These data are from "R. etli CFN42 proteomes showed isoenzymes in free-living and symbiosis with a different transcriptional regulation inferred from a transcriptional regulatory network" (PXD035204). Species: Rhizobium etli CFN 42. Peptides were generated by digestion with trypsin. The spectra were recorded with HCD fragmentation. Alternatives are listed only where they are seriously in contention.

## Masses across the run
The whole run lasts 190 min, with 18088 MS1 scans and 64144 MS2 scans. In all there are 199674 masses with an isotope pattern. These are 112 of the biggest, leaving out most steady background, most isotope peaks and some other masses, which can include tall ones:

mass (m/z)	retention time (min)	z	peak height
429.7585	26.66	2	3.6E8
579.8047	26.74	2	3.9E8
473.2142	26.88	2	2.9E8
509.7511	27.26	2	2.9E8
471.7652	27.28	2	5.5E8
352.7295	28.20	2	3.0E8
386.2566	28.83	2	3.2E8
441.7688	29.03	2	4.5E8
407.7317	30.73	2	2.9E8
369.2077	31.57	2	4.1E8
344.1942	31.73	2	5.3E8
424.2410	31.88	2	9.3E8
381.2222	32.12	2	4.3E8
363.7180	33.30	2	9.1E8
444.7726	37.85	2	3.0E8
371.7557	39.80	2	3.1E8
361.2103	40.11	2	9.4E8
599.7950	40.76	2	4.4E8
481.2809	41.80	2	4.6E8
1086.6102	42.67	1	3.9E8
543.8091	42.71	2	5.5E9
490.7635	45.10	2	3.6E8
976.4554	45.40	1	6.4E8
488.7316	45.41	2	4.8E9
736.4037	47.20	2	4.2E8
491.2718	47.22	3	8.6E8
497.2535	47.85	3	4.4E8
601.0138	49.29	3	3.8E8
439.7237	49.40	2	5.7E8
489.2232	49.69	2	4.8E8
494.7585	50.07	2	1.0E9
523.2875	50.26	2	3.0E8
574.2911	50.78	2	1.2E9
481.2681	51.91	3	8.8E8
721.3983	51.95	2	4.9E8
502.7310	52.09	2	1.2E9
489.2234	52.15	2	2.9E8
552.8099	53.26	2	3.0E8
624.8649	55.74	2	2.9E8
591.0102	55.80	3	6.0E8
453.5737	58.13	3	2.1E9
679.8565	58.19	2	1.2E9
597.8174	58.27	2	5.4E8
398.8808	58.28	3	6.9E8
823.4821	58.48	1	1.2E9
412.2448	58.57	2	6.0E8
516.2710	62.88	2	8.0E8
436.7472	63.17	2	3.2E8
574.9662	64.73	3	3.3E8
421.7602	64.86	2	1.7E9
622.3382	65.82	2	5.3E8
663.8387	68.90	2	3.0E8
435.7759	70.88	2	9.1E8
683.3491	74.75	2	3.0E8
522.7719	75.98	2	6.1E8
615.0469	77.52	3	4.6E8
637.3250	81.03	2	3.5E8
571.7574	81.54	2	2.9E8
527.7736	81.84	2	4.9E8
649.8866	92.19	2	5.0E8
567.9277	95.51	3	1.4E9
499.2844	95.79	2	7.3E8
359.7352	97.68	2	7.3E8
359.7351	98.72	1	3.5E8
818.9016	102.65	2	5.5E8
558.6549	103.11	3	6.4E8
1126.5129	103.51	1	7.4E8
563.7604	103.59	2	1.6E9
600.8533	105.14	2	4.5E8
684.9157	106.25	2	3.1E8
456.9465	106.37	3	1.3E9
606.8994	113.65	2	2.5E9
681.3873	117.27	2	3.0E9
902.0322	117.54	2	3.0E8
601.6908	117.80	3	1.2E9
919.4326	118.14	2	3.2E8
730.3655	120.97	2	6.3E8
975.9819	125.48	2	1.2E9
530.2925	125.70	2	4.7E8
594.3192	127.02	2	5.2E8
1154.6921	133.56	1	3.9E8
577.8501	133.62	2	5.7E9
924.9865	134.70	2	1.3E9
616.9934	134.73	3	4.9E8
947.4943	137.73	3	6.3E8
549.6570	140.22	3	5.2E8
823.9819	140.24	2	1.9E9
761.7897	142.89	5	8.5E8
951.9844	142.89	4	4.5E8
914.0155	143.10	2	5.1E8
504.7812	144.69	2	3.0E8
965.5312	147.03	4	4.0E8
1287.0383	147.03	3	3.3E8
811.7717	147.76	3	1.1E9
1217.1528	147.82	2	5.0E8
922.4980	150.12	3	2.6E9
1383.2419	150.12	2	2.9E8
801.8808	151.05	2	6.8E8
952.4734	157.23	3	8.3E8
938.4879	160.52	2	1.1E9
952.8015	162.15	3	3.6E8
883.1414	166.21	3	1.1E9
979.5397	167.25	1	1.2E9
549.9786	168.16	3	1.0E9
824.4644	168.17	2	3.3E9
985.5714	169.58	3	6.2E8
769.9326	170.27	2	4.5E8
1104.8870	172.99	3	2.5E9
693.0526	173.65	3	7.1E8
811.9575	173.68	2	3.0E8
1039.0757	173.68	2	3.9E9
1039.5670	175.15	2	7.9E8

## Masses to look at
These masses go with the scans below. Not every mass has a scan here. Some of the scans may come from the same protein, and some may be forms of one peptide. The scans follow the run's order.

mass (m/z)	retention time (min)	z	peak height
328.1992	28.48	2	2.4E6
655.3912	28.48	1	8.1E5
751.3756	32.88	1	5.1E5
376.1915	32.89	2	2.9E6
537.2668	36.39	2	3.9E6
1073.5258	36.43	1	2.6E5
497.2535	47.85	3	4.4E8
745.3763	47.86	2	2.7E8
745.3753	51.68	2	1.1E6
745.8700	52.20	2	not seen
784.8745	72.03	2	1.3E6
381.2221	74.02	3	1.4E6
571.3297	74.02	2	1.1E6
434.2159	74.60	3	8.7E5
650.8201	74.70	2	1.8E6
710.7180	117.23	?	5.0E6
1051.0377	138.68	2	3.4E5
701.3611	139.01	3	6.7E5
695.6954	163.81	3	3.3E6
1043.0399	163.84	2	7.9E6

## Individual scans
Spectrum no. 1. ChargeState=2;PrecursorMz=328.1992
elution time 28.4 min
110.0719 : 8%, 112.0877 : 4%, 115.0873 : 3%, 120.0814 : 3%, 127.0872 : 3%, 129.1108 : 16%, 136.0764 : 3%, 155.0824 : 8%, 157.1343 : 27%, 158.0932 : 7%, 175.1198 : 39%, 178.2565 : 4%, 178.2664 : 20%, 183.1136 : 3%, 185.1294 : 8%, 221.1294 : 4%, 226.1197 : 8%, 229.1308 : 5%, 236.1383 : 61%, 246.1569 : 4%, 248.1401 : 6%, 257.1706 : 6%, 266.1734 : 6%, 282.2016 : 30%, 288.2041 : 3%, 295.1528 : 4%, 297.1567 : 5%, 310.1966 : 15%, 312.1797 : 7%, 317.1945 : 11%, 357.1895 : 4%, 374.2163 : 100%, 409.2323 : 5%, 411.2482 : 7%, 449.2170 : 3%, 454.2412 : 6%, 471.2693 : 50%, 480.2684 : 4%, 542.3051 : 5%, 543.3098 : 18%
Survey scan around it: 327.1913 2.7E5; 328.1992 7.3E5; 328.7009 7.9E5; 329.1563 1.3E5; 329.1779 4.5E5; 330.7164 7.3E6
Call: LAPGAAR, 99%
Protein: 3-sulfinopropanoyl-CoA desulfinase (RHE_PC00069, Q2K1B6)
Peak annotations: immonium R-NH3 = 112.0877 | int(PG-CO) = 127.0872 | int(PG) = 155.0824 | a2 = 157.1343 | y1-NH3 = 158.0932 | y1 = 175.1198 | b2 = 185.1294 | int(APG) = 226.1197 | y2-NH3 = 229.1308 | y5++ = 236.1383 | y2 = 246.1569 | int(APGA) = 297.1567 | y3 = 317.1945 | y4-NH3 = 357.1895 | y4 = 374.2163 | y5-NH3 = 454.2412 | y5 = 471.2693 | y6 = 542.3051

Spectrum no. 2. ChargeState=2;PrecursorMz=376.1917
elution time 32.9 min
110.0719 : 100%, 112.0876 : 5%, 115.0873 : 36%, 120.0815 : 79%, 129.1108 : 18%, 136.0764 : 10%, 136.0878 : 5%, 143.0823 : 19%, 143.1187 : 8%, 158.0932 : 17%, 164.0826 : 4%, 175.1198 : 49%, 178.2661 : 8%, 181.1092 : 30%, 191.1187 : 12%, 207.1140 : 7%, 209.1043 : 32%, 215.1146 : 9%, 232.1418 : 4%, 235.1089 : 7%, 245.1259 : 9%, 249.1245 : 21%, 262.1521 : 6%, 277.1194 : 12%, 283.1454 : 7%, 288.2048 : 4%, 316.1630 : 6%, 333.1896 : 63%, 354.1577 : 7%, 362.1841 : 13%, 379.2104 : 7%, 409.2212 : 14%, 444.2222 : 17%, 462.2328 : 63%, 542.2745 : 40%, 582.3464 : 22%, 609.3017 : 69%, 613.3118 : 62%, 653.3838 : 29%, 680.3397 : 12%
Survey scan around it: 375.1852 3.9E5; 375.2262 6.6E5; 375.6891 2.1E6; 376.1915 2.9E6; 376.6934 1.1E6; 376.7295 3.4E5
Call: AAFEASR, 99%
Protein: 3-sulfinopropanoyl-CoA desulfinase (RHE_PC00069, Q2K1B6)
Peak annotations: immonium R-NH3 = 112.0876 | a2 = 115.0873 | immonium F = 120.0815 | b2 = 143.0823 | y1-NH3 = 158.0932 | y1 = 175.1198 | y2-NH3 = 245.1259 | int(FE-CO) = 249.1245 | y2 = 262.1521 | int(FE) = 277.1194 | y3-NH3 = 316.1630 | y3 = 333.1896 | y4-H2O = 444.2222 | y4 = 462.2328 | y5 = 609.3017 | y6 = 680.3397

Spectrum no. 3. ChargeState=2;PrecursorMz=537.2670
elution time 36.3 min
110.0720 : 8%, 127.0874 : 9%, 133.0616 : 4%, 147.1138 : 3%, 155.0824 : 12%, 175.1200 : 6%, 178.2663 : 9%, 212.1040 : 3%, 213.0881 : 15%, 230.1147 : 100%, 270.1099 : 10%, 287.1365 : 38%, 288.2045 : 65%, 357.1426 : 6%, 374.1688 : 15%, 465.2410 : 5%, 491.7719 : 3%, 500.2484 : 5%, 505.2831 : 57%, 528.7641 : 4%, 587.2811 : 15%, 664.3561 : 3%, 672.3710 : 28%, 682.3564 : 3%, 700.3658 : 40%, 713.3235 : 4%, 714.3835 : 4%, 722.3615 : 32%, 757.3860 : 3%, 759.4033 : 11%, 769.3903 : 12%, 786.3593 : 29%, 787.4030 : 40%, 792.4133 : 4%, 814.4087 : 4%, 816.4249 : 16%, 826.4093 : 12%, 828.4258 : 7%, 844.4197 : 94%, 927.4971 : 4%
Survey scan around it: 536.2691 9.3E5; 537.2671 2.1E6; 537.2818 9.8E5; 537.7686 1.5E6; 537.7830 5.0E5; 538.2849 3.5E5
Call: VRDESISGPN, 99%
Protein: Peroxiredoxin (O69777)
Peak annotations: int(GP-CO) = 127.0874 | y1 = 133.0616 | int(GP) = 155.0824 | y2-H2O = 212.1040 | y2-NH3 = 213.0881 | y2 = 230.1147 | y3-NH3 = 270.1099 | y3 = 287.1365 | y4-NH3 = 357.1426 | y4 = 374.1688 | b4 = 500.2484 | b5 = 587.2811 | a6 = 672.3710 | b6-H2O = 682.3564 | b6 = 700.3658 | a7 = 759.4033 | b7-H2O = 769.3903 | b7 = 787.4030 | a8 = 816.4249 | b8-H2O = 826.4093 | b8 = 844.4197

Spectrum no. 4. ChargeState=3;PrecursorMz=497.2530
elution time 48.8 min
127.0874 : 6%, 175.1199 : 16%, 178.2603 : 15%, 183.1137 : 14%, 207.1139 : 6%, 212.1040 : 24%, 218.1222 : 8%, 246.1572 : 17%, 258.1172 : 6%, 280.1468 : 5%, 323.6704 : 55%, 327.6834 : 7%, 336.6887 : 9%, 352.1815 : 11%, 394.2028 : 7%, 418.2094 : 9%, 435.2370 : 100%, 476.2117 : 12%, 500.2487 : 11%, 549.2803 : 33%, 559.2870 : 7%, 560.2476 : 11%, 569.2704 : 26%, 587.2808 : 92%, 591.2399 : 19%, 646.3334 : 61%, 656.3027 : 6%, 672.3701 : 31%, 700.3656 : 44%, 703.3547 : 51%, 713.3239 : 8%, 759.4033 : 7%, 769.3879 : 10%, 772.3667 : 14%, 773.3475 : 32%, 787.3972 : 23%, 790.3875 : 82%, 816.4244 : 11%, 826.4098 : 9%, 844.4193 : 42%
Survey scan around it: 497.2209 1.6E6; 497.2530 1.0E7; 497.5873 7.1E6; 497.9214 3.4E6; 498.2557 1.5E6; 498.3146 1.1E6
Relative to scan 3, this peptide measures about 416.22 Da heavier. Recurring here: that scan's b4, b5, b6, b7 and b8. Shifted by that mass: scan 3's y1 to 549.2803 (y4 here), y2 to 646.3334 (y5 here), y3 to 703.3547 (y6 here), y4 to 790.3875 (y7 here).
Call: VRDESISGPNPYR, 99%
Protein: Peroxiredoxin (O69777)
Peak annotations: y1 = 175.1199 | int(PN) = 212.1040 | y3++ = 218.1222 | y5++ = 323.6704 | y6++ = 352.1815 | b7++ = 394.2028 | y3-NH3 = 418.2094 | y3 = 435.2370 | b4 = 500.2487 | y4 = 549.2803 | a5 = 559.2870 | b5-H2O = 569.2704 | b5 = 587.2808 | y5 = 646.3334 | a6 = 672.3701 | b6 = 700.3656 | y6 = 703.3547 | a7 = 759.4033 | b7-H2O = 769.3879 | b7 = 787.3972 | y7 = 790.3875 | a8 = 816.4244 | b8-H2O = 826.4098 | b8 = 844.4193

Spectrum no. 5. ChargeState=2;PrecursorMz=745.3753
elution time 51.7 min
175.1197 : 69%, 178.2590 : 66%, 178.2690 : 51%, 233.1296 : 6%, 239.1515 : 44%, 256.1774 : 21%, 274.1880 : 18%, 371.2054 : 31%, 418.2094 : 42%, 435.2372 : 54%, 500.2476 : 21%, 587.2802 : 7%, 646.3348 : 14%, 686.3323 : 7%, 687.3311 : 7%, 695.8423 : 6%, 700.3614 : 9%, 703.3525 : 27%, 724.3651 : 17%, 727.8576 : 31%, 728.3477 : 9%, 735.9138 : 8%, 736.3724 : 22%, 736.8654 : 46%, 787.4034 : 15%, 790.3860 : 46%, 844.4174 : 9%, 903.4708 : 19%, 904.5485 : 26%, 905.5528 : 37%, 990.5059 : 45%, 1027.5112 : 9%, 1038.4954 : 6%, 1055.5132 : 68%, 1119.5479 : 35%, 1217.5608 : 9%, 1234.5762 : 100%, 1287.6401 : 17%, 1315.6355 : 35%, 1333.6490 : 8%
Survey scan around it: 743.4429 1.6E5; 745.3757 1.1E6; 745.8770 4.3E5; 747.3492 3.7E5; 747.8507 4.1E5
Same neutral mass as scan 4, in a different charge state, but 3 min later. Shared peaks include that scan's b6, b7, b8, y1, y3, y5, y6 and y7.
Call: VRDESISGPNPYR, 99%
Protein: Peroxiredoxin (O69777)
Peak annotations: y1 = 175.1197 | b2-NH3 = 239.1515 | b2 = 256.1774 | b3 = 371.2054 | y3-NH3 = 418.2094 | y3 = 435.2372 | b4 = 500.2476 | b5 = 587.2802 | y5 = 646.3348 | y6-NH3 = 686.3323 | y12-NH3++ = 687.3311 | y12++ = 695.8423 | b6 = 700.3614 | y6 = 703.3525 | precursor-H2O++ = 736.3724 | precursor-NH3++ = 736.8654 | b7 = 787.4034 | y7 = 790.3860 | b8 = 844.4174 | y8 = 903.4708 | y9 = 990.5059 | b10-NH3 = 1038.4954 | b10 = 1055.5132 | y10 = 1119.5479 | y11-NH3 = 1217.5608 | y11 = 1234.5762 | a12 = 1287.6401 | b12 = 1315.6355

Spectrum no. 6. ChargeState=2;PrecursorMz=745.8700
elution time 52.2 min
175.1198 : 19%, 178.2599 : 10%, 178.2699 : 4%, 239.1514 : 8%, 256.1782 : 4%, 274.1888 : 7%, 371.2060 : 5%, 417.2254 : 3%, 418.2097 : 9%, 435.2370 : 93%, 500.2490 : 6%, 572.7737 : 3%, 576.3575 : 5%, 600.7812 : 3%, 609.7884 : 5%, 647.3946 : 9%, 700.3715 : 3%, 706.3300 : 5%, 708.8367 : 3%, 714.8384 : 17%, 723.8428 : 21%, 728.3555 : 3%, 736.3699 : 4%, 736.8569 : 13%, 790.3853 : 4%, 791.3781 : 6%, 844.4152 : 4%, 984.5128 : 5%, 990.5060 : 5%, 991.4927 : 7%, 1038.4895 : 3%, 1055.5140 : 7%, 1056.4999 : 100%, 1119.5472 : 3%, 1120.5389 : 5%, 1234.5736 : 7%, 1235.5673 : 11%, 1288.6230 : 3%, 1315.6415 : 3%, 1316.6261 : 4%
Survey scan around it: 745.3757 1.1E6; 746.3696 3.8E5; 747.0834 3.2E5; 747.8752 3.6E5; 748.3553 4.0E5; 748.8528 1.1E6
Against scan 4, this peptide measures about 0.99 Da heavier. The peaks in common include that scan's b4, b6, b8, y1 and y3. Shifted by that mass: scan 4's y7 to 791.3781.
Call: VRDESISGPN(deam)PYR, 99%
Protein: Peroxiredoxin (O69777)
Peak annotations: y1 = 175.1198 | b2-NH3 = 239.1514 | b2 = 256.1782 | b3 = 371.2060 | y3-H2O = 417.2254 | y3-NH3 = 418.2097 | y3 = 435.2370 | b4 = 500.2490 | b6 = 700.3715 | precursor-H2O++ = 736.8569 | y7 = 791.3781 | b8 = 844.4152 | y9 = 991.4927 | b10-H2O = 1038.4895 | b10 = 1056.4999 | y10 = 1120.5389 | y11 = 1235.5673 | a12 = 1288.6230 | b12 = 1316.6261

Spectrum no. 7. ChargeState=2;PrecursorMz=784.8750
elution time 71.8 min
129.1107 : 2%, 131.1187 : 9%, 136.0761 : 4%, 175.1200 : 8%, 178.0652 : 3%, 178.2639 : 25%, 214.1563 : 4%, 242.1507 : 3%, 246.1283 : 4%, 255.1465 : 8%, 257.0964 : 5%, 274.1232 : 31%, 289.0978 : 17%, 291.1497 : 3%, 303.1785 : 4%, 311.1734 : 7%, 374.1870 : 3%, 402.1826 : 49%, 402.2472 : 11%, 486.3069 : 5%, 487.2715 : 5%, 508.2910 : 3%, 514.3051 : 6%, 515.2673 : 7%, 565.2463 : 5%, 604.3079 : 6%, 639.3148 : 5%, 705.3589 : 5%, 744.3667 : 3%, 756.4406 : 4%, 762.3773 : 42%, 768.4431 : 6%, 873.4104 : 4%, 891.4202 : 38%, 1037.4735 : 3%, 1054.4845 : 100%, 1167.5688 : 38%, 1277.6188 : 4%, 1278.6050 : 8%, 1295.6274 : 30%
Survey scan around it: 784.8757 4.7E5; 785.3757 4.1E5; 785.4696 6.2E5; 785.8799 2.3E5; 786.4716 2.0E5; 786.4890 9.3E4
Call: IC(cam)QIYEGTSDVQR, 99%
Protein: 3-sulfinopropanoyl-CoA desulfinase (RHE_PC00069, Q2K1B6)
Peak annotations: immonium Y = 136.0761 | y1 = 175.1200 | int(QI-CO) = 214.1563 | int(QI) = 242.1507 | a2 = 246.1283 | b2 = 274.1232 | int(C(cam)Q) = 289.0978 | y2 = 303.1785 | a3 = 374.1870 | b3 = 402.1826 | y3 = 402.2472 | a4 = 487.2715 | b4 = 515.2673 | int(C(cam)QIY) = 565.2463 | y5 = 604.3079 | y11-H2O++ = 639.3148 | y6 = 705.3589 | y7-H2O = 744.3667 | y7 = 762.3773 | y8-H2O = 873.4104 | y8 = 891.4202 | y9 = 1054.4845 | y10 = 1167.5688 | y11-H2O = 1277.6188 | y11-NH3 = 1278.6050 | y11 = 1295.6274

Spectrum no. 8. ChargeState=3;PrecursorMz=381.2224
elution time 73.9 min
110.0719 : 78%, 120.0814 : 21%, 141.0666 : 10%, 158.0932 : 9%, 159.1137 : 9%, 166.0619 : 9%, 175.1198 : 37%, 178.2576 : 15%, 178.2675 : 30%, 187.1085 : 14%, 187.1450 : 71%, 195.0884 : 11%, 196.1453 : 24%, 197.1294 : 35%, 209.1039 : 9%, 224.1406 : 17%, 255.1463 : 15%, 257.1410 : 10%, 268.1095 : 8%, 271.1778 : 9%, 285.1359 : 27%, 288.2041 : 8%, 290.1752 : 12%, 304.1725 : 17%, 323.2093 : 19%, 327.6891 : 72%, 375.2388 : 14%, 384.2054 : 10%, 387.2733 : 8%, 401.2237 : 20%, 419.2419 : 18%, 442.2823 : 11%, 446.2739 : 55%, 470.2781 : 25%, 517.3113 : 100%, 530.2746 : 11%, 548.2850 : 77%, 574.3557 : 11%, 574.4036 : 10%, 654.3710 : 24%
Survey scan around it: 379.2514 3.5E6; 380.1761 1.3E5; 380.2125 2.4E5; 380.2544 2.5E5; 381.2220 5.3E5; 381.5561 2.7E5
Call: QLVFHAASLR, 99%
Protein: 3-sulfinopropanoyl-CoA desulfinase (RHE_PC00069, Q2K1B6)
Peak annotations: immonium H = 110.0719 | immonium F = 120.0814 | y1-NH3 = 158.0932 | y1 = 175.1198 | int(HA) = 209.1039 | b2-H2O = 224.1406 | int(FH-CO) = 257.1410 | y2-NH3 = 271.1778 | int(FH) = 285.1359 | y2 = 288.2041 | b5-H2O++ = 304.1725 | b3-H2O = 323.2093 | y6++ = 327.6891 | y3 = 375.2388 | int(VFH) = 384.2054 | y7++ = 401.2237 | y4 = 446.2739 | b4-H2O = 470.2781 | y5 = 517.3113 | y6 = 654.3710

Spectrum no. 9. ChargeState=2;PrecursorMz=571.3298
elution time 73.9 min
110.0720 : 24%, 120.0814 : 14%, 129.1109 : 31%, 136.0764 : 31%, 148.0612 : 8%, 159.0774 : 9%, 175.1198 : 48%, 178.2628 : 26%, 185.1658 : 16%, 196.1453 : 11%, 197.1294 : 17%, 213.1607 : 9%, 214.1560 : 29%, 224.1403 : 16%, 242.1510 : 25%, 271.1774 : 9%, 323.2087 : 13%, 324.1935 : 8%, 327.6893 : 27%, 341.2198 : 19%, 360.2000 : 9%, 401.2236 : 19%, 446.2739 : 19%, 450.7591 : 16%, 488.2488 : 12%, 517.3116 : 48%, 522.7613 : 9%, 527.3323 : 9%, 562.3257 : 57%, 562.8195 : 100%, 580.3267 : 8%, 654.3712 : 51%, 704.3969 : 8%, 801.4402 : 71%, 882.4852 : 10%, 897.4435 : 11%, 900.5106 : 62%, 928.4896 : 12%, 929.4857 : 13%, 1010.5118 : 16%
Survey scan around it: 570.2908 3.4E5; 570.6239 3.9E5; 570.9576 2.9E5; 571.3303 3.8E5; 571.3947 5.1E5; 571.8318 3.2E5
The same neutral mass as scan 8, in a different charge state and at about the same time. Shared peaks include that scan's y1, y4, y5, y6, y6++ and y7++.
Call: QLVFHAASLR, 99%
Protein: 3-sulfinopropanoyl-CoA desulfinase (RHE_PC00069, Q2K1B6)
Peak annotations: immonium H = 110.0720 | immonium F = 120.0814 | int(AS) = 159.0774 | y1 = 175.1198 | int(LV-CO) = 185.1658 | int(LV) = 213.1607 | a2 = 214.1560 | b2-H2O = 224.1403 | b2 = 242.1510 | y2-NH3 = 271.1774 | b3-H2O = 323.2087 | b3-NH3 = 324.1935 | y6++ = 327.6893 | b3 = 341.2198 | y7++ = 401.2236 | y4 = 446.2739 | y8++ = 450.7591 | y5 = 517.3116 | precursor-H2O++ = 562.3257 | precursor-NH3++ = 562.8195 | y6 = 654.3712 | y7 = 801.4402 | y8 = 900.5106

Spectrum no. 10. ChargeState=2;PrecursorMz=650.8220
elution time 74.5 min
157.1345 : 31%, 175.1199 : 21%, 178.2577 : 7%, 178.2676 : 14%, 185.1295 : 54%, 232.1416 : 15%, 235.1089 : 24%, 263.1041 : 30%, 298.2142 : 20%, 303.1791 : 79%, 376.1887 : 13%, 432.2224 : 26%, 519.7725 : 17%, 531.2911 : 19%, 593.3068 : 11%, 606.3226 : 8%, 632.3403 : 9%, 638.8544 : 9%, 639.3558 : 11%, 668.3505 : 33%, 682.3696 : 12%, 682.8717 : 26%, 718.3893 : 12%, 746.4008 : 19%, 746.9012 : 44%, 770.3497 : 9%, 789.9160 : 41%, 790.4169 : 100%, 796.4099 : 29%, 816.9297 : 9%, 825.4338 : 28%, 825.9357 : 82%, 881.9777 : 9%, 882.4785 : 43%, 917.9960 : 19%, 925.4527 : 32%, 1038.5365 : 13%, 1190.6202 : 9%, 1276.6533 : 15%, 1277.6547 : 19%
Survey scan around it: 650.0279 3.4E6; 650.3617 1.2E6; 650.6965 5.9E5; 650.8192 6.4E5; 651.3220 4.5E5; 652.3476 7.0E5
Call: DFLEQHVAEGR, 99%
Protein: Probable transcriptional regulator protein, TetR family (RHE_CH03653, Q2K428)
Peak annotations: y1 = 175.1199 | y2 = 232.1416 | a2 = 235.1089 | b2 = 263.1041 | b3 = 376.1887 | y4 = 432.2224 | y9++ = 519.7725 | y5 = 531.2911 | y10++ = 593.3068 | y6 = 668.3505 | b6 = 770.3497 | y7 = 796.4099 | y8 = 925.4527 | y9 = 1038.5365

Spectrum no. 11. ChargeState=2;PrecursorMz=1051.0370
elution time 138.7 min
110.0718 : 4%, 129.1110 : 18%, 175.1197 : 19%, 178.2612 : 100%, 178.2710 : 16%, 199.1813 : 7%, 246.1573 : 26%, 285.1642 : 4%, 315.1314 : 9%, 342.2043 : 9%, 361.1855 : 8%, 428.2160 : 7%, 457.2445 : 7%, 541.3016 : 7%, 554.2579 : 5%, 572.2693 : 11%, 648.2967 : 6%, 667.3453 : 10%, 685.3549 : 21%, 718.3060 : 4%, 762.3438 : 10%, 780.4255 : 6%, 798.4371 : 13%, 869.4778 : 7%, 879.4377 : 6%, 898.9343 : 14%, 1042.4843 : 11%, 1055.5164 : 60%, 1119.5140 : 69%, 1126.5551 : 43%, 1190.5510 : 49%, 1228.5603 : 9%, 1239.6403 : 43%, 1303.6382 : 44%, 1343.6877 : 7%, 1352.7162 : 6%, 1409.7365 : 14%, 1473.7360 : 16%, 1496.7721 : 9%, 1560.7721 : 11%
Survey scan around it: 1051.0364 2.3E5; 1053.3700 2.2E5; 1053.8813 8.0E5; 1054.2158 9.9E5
Call: LLDAGASGIIAPM(ox)INSAEDAR, 99%
Protein: Probable hydroxyacid aldolase protein (RHE_PE00326, Q2K0W7)
Peak annotations: y1 = 175.1197 | a2 = 199.1813 | y2 = 246.1573 | int(DAGA) = 315.1314 | b3 = 342.2043 | y3 = 361.1855 | b6 = 541.3016 | y6 = 648.2967 | b8-H2O = 667.3453 | b8 = 685.3549 | y7 = 762.3438 | b9-H2O = 780.4255 | b9 = 798.4371 | y10-CH4SO = 1055.5164 | y10 = 1119.5140 | y11-CH4SO = 1126.5551 | y11 = 1190.5510 | y12-CH4SO = 1239.6403 | y12 = 1303.6382 | y13-CH4SO = 1352.7162 | y14-CH4SO = 1409.7365 | y14 = 1473.7360 | y15-CH4SO = 1496.7721 | y15 = 1560.7721

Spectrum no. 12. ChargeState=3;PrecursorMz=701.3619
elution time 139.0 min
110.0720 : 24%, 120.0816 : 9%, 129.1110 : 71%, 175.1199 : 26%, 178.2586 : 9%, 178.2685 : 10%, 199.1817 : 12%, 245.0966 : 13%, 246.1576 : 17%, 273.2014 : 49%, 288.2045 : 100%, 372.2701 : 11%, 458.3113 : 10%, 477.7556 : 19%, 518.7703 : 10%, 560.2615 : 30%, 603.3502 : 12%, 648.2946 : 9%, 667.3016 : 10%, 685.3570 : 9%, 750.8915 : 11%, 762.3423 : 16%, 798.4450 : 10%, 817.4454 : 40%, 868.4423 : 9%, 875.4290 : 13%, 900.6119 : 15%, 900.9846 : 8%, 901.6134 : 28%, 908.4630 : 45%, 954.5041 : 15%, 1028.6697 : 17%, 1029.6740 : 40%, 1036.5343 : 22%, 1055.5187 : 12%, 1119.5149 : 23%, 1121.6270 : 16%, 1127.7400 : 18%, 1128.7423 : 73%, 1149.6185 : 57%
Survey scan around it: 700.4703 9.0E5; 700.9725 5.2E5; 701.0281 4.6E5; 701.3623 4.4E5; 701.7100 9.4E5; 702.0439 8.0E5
Call: LLDAGASGIIAPM(ox)INSAEDAR at M+1, 90%
Protein: Probable hydroxyacid aldolase protein (RHE_PE00326, Q2K0W7)
Peak annotations: y1 = 175.1199 | a2 = 199.1817 | y2 = 246.1576 | y10++ = 560.2615 | y6 = 648.2946 | b8 = 685.3570 | y7 = 762.3423 | b9 = 798.4450 | y8 = 875.4290 | y10-CH4SO = 1055.5187 | y10 = 1119.5149

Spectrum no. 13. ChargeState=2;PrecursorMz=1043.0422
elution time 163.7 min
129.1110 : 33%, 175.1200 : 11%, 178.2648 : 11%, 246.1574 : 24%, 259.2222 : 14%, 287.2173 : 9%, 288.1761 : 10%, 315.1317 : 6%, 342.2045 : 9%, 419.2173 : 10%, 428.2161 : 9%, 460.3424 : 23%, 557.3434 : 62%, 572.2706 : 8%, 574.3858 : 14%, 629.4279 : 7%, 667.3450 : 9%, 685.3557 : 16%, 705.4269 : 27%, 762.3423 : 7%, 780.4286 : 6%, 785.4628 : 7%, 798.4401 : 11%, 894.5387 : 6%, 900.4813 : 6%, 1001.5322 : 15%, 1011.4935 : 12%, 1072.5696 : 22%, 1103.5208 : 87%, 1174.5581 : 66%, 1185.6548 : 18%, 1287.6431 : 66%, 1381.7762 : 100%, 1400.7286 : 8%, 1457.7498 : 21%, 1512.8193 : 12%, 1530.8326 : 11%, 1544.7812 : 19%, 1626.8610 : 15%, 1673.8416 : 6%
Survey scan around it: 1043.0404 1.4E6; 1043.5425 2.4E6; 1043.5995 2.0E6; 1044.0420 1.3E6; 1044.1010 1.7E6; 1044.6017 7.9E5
Against scan 11, the neutral mass is about 15.99 Da lighter. The peaks in common include that scan's b3, b8, b9, y1, y2 and y7. Moved by the same mass: scan 11's y10 to 1103.5208, y11 to 1174.5581, y12 to 1287.6431, y14 to 1457.7498, y15 to 1544.7812.
Call: LLDAGASGIIAPMINSAEDAR, 99%
Protein: Probable hydroxyacid aldolase protein (RHE_PE00326, Q2K0W7)
Peak annotations: y1 = 175.1200 | y2 = 246.1574 | int(DAGA) = 315.1317 | b3 = 342.2045 | b8-H2O = 667.3450 | b8 = 685.3557 | y7 = 762.3423 | b9-H2O = 780.4286 | b9 = 798.4401 | y10 = 1103.5208 | y11 = 1174.5581 | y12 = 1287.6431 | y13 = 1400.7286 | y14 = 1457.7498 | y15 = 1544.7812

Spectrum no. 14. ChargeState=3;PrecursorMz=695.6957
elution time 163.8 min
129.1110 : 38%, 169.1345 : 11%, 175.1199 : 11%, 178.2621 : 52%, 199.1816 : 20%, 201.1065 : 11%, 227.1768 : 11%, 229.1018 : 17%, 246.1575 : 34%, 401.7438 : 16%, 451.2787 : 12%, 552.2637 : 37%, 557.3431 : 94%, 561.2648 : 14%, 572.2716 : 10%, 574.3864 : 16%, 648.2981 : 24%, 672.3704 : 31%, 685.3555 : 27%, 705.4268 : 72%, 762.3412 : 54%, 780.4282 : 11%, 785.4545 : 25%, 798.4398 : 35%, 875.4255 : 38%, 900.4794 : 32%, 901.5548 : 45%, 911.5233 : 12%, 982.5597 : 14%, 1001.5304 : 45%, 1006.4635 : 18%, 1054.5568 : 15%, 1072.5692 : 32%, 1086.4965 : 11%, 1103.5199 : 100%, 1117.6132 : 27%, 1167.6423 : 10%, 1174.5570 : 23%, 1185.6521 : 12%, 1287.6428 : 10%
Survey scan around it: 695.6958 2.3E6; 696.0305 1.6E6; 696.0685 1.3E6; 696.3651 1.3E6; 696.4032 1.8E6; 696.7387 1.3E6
The same neutral mass as scan 13, at another charge and at about the same time. The peaks in common include scan 13's b8, b9, y1, y2, y7, y10, y11 and y12.
Call: LLDAGASGIIAPMINSAEDAR, 99%
Protein: Probable hydroxyacid aldolase protein (RHE_PE00326, Q2K0W7)
Peak annotations: y1 = 175.1199 | a2 = 199.1816 | int(PM-CO) = 201.1065 | b2 = 227.1768 | int(PM) = 229.1018 | y2 = 246.1575 | y10++ = 552.2637 | y5 = 561.2648 | y6 = 648.2981 | b8 = 685.3555 | y7 = 762.3412 | b9-H2O = 780.4282 | b9 = 798.4398 | y8 = 875.4255 | b10 = 911.5233 | b11 = 982.5597 | y9 = 1006.4635 | y10-NH3 = 1086.4965 | y10 = 1103.5199 | y11 = 1174.5570 | y12 = 1287.6428

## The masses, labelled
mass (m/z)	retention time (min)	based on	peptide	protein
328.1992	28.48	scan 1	LAPGAAR	3-sulfinopropanoyl-CoA desulfinase (Q2K1B6)
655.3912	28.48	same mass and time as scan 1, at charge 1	LAPGAAR	3-sulfinopropanoyl-CoA desulfinase (Q2K1B6)
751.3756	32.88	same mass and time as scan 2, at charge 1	AAFEASR	3-sulfinopropanoyl-CoA desulfinase (Q2K1B6)
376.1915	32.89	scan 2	AAFEASR	3-sulfinopropanoyl-CoA desulfinase (Q2K1B6)
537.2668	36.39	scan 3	VRDESISGPN	Peroxiredoxin (O69777)
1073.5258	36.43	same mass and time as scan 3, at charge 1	VRDESISGPN	Peroxiredoxin (O69777)
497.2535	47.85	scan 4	VRDESISGPNPYR	Peroxiredoxin (O69777)
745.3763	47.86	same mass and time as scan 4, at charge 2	VRDESISGPNPYR	Peroxiredoxin (O69777)
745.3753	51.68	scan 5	VRDESISGPNPYR	Peroxiredoxin (O69777)
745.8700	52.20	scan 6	VRDESISGPN(deam)PYR	Peroxiredoxin (O69777)
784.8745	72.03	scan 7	IC(cam)QIYEGTSDVQR	3-sulfinopropanoyl-CoA desulfinase (Q2K1B6)
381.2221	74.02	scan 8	QLVFHAASLR	3-sulfinopropanoyl-CoA desulfinase (Q2K1B6)
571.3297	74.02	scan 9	QLVFHAASLR	3-sulfinopropanoyl-CoA desulfinase (Q2K1B6)
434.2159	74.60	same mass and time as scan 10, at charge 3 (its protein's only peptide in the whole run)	DFLEQHVAEGR	Probable transcriptional regulator protein, TetR family (Q2K428) (rests on one peptide)
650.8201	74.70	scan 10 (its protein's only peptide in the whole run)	DFLEQHVAEGR	Probable transcriptional regulator protein, TetR family (Q2K428) (rests on one peptide)
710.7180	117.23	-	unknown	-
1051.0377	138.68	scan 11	LLDAGASGIIAPM(ox)INSAEDAR	Probable hydroxyacid aldolase protein (Q2K0W7)
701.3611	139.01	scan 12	LLDAGASGIIAPM(ox)INSAEDAR at M+1	Probable hydroxyacid aldolase protein (Q2K0W7)
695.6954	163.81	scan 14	LLDAGASGIIAPMINSAEDAR	Probable hydroxyacid aldolase protein (Q2K0W7)
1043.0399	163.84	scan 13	LLDAGASGIIAPMINSAEDAR	Probable hydroxyacid aldolase protein (Q2K0W7)

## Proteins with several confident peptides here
- Scans 1, 2, 7, 8 and 9: 4 peptides of 3-sulfinopropanoyl-CoA desulfinase (RHE_PC00069, Q2K1B6). These scans cover residues 22-28, 254-260, 295-304 and 356-368 of its 375 residues.
- Scans 3, 4, 5 and 6: 2 peptides of Peroxiredoxin (O69777). These scans cover residues 16-28 of its 179 residues.